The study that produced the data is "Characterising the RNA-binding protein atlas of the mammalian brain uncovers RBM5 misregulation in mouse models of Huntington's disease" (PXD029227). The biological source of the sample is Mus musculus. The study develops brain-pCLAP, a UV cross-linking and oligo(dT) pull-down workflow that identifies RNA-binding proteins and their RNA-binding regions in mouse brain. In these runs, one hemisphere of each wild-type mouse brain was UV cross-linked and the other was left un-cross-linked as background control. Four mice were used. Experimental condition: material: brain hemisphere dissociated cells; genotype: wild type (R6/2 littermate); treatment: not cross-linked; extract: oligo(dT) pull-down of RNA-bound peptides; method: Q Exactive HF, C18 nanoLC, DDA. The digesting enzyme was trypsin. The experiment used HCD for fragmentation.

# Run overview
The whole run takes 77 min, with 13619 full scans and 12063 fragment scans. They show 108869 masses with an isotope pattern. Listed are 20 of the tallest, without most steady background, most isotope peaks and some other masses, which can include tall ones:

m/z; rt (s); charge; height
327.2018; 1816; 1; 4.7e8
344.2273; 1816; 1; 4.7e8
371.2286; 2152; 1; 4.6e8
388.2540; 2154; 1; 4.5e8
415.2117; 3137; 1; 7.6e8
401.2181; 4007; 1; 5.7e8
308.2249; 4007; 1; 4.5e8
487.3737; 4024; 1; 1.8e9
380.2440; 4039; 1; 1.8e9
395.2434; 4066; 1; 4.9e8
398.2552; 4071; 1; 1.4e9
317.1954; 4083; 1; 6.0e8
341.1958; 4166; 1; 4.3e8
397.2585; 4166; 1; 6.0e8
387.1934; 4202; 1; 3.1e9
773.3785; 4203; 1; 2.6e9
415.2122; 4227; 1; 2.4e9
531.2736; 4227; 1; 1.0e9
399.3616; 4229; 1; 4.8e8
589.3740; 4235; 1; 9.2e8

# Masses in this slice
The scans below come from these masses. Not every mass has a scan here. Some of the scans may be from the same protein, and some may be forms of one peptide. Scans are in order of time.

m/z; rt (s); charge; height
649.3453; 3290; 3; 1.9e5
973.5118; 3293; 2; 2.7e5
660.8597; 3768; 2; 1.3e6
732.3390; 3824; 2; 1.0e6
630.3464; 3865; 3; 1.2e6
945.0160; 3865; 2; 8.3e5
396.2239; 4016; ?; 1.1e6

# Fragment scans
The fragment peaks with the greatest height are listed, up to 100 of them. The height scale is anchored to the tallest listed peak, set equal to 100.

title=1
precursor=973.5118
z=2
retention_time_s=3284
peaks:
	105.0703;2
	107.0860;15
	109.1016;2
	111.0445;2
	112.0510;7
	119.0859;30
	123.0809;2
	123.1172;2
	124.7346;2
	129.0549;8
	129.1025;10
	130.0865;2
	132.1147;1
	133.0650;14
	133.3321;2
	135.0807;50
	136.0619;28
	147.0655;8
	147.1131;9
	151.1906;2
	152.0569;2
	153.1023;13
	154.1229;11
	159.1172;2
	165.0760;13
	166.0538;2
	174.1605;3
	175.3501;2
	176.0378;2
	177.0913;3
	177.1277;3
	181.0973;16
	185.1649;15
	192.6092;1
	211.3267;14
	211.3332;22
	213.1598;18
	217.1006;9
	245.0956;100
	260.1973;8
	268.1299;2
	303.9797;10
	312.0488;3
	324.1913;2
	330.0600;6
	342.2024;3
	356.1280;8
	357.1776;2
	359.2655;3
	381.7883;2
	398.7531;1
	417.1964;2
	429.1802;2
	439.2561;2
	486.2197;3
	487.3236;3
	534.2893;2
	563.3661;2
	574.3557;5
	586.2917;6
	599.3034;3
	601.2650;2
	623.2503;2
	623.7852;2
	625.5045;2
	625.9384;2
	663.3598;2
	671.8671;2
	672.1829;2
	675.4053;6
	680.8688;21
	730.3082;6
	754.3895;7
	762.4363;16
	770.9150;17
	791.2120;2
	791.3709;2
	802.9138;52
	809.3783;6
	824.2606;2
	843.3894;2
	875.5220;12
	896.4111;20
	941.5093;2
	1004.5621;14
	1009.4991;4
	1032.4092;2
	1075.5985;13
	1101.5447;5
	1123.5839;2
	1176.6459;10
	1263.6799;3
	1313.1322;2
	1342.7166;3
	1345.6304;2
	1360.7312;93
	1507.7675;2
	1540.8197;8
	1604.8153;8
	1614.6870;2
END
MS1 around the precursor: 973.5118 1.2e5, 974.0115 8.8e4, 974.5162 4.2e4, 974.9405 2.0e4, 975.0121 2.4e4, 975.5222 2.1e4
Ranked matches: {"VLEPM(+15.99)PSTAEISTSGAVLK": "99%"}
Source protein: Contactin-1 (Cntn1, P12960)
Marked peaks:
  1360.7312 y14
  802.9138 y16(2+)
  680.8688 y14(2+)
  213.1598 b2
  770.9150 y16-CH4SO(2+)
  762.4363 y8
  185.1649 a2
  1004.5621 y10
  1075.5985 y11
  875.5220 y9
  129.1025 y1-H2O
  1176.6459 y12
  147.1131 y1
  1604.8153 y16
  260.1973 y2
  1540.8197 y16-CH4SO
  754.3895 y15(2+)
  675.4053 y7
  586.2917 b5
  574.3557 y6
  1263.6799 y13
  342.2024 b3
  486.2197 internal-PSTAE
  599.3034 internal-PSTAEI
  487.3236 y5
  1342.7166 y14-H2O
  359.2655 y3
  941.5093 precursor-CH4SO(2+)
  130.0865 y1-NH3
  671.8671 y14-H2O(2+)
  601.2650 internal-PM(+15.99)PSTA
  357.1776 internal-PSTA
  439.2561 b4
  1507.7675 y15
  324.1913 b3-H2O
  429.1802 internal-PM(+15.99)PS

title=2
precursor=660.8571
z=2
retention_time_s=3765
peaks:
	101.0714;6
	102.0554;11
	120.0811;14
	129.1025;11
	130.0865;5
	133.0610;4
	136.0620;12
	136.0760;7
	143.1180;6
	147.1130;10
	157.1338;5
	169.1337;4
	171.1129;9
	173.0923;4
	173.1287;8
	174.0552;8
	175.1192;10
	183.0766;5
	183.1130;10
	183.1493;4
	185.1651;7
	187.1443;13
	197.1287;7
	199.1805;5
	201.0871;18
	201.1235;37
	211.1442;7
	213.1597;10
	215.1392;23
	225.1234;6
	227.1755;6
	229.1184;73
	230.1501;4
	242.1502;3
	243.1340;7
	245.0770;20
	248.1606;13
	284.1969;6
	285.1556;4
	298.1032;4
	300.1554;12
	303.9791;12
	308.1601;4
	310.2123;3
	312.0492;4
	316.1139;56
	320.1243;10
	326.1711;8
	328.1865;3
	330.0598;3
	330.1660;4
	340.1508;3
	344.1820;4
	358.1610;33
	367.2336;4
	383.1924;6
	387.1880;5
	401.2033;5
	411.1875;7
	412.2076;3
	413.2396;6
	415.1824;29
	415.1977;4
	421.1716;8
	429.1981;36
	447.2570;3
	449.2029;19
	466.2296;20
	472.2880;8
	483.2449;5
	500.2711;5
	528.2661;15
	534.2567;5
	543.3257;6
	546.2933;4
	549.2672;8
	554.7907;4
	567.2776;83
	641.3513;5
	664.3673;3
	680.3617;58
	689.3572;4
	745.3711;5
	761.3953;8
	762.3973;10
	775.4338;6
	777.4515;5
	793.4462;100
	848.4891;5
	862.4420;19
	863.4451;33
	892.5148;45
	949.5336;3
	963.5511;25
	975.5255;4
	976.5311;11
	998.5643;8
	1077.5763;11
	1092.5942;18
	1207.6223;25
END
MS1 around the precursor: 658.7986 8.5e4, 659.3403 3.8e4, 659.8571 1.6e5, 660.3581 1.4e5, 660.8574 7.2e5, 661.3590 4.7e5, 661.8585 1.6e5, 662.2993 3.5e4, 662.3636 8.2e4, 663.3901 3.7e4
Ranked matches: {"IDEAVLITW(+31.99)TK": "90%"}
Source protein: Hexokinase-1 (Hk1, P17710)
Marked peaks:
  793.4462 y6
  567.2776 y4
  229.1184 b2
  680.3617 y5
  316.1139 internal-DEA
  892.5148 y7
  201.1235 a2
  429.1981 b4
  358.1610 b3
  415.1824 internal-DEAV
  963.5511 y8
  1207.6223 y10
  215.1392 internal-IT
  466.2296 y3
  245.0770 internal-DE
  449.2029 y3-NH3
  201.0871 internal-EA
  1092.5942 y9
  528.2661 b5
  187.1443 internal-IT-CO
  248.1606 y2
  300.1554 internal-EAV
  102.0554 imm E
  129.1025 y1-H2O
  320.1243 internal-TW(+31.99)
  147.1130 y1
  213.1597 internal-VL
  171.1129 internal-AV
  421.1716 internal-TW(+31.99)T
  549.2672 y4-H2O
  185.1651 internal-VL-CO
  411.1875 b4-H2O
  197.1287 internal-IT-H2O
  284.1969 internal-AVL
  413.2396 internal-EAVL
  775.4338 y6-H2O
  227.1755 internal-LI
  143.1180 internal-AV-CO
  500.2711 a5
  199.1805 internal-LI-CO
  641.3513 b6
  130.0865 y1-NH3
  534.2567 internal-ITW(+31.99)T
  183.0766 internal-EA-H2O
  401.2033 a4
  330.1660 a3
  230.1501 y2-H2O
  546.2933 internal-LITW(+31.99)
  173.0923 internal-EA-CO
  298.1032 internal-DEA-H2O
  340.1508 b3-H2O

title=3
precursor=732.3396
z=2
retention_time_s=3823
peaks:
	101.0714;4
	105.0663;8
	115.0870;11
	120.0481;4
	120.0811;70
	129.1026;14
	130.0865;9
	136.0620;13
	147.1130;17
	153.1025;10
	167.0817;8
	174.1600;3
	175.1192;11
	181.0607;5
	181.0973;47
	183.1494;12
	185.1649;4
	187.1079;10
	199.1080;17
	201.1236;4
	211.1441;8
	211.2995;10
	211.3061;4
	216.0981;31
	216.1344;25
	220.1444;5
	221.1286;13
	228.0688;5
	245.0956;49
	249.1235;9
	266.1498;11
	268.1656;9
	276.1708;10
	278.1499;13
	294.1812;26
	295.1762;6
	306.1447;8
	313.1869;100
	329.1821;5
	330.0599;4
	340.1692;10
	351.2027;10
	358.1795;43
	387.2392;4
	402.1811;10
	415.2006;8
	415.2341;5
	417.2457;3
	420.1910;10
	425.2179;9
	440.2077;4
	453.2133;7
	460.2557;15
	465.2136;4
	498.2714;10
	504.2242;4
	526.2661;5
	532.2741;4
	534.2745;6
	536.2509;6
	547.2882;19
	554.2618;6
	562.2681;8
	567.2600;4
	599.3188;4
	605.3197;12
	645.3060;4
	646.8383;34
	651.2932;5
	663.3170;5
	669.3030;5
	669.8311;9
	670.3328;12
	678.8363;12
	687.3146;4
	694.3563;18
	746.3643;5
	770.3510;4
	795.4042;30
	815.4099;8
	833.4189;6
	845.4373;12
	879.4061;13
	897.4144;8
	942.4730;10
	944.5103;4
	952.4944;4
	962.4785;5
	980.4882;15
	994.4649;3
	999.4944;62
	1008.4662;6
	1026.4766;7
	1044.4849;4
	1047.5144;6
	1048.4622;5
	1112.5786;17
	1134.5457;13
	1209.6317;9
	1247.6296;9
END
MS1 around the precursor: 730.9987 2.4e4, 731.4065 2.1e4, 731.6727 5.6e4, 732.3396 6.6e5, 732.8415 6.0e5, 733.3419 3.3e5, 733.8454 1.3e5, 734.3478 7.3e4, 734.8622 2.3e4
Ranked matches: {"M(+15.99)PLGFTFSFP(+15.99)C(+57.02)K": "60%", "MP(+15.99)LGFTFSFP(+15.99)C(+57.02)K": "5%"}
Same sequence; the site is what is uncertain.
Source protein: Hexokinase-1 (Hk1, P17710), if the peptide is right
Marked peaks, taking the likeliest candidate:
  120.0811 imm F
  245.0956 b2
  181.0973 b2-CH4SO
  358.1795 b3
  294.1812 b3-CH4SO
  147.1130 y1
  980.4882 b9-CH4SO
  129.1026 y1-H2O
  879.4061 b8-H2O
  340.1692 b3-H2O
  351.2027 b4-CH4SO
  498.2714 b5-CH4SO
  420.1910 y3
  402.1811 y3-H2O
  130.0865 y1-NH3
  268.1656 internal-PLG
  306.1447 internal-GFT
  415.2006 b4
  562.2681 b5
  897.4144 b8
  1026.4766 b9-H2O
  453.2133 internal-GFTF
  833.4189 b8-CH4SO
  534.2745 a5
  663.3170 b6
  415.2341 internal-PLGF
  1044.4849 b9
  599.3188 b6-CH4SO
  645.3060 b6-H2O
  567.2600 y4
  120.0481 a1

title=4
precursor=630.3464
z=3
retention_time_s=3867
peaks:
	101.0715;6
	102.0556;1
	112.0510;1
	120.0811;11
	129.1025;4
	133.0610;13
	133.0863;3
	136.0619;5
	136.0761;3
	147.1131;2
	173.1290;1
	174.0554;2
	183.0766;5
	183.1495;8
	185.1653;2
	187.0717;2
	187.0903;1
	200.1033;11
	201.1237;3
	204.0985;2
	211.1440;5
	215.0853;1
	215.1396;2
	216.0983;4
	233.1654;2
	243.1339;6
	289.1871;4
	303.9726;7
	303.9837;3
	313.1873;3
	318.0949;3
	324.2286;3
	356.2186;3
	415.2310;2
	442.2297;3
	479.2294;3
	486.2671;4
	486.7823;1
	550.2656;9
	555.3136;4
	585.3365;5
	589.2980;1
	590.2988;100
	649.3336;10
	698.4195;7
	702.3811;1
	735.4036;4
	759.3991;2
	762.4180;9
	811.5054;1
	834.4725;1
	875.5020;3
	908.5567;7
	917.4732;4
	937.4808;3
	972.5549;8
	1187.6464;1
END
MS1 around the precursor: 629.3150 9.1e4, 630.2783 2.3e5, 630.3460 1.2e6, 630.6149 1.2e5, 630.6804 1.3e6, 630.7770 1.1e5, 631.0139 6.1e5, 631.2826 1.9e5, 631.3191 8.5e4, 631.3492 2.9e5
Ranked matches: {"AQLELFSQPLLVANAM(+15.99)K": "99%"}
Source protein: Hyccin 2 (Hycc2, Q8C729)
Marked peaks:
  120.0811 imm F
  200.1033 b2
  649.3336 y6
  762.4180 y7
  550.2656 y5
  972.5549 y9
  908.5567 y9-CH4SO
  698.4195 y7-CH4SO
  101.0715 imm Q
  585.3365 y6-CH4SO
  183.0766 b2-NH3
  555.3136 b5
  486.2671 y5-CH4SO
  129.1025 y1-H2O
  917.4732 b8
  324.2286 internal-PLL
  313.1873 b3
  442.2297 b4
  875.5020 y8
  479.2294 y4
  356.2186 internal-LEL
  415.2310 y4-CH4SO
  147.1131 y1
  702.3811 b6
  486.7823 y9(2+)
  1187.6464 y11
  102.0556 imm E
  811.5054 y8-CH4SO

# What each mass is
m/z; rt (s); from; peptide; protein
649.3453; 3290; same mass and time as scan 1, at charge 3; VLEPM(+15.99)PSTAEISTSGAVLK; Cntn1
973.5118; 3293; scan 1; VLEPM(+15.99)PSTAEISTSGAVLK; Cntn1
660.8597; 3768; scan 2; IDEAVLITW(+31.99)TK; Hk1
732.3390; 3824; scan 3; M(+15.99)PLGFTFSFP(+15.99)C(+57.02)K (uncertain); Hk1, if the peptide is right
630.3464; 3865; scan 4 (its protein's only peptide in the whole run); AQLELFSQPLLVANAM(+15.99)K; Hycc2 (rests on one peptide)
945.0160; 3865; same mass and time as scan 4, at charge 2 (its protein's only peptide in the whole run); AQLELFSQPLLVANAM(+15.99)K; Hycc2 (rests on one peptide)
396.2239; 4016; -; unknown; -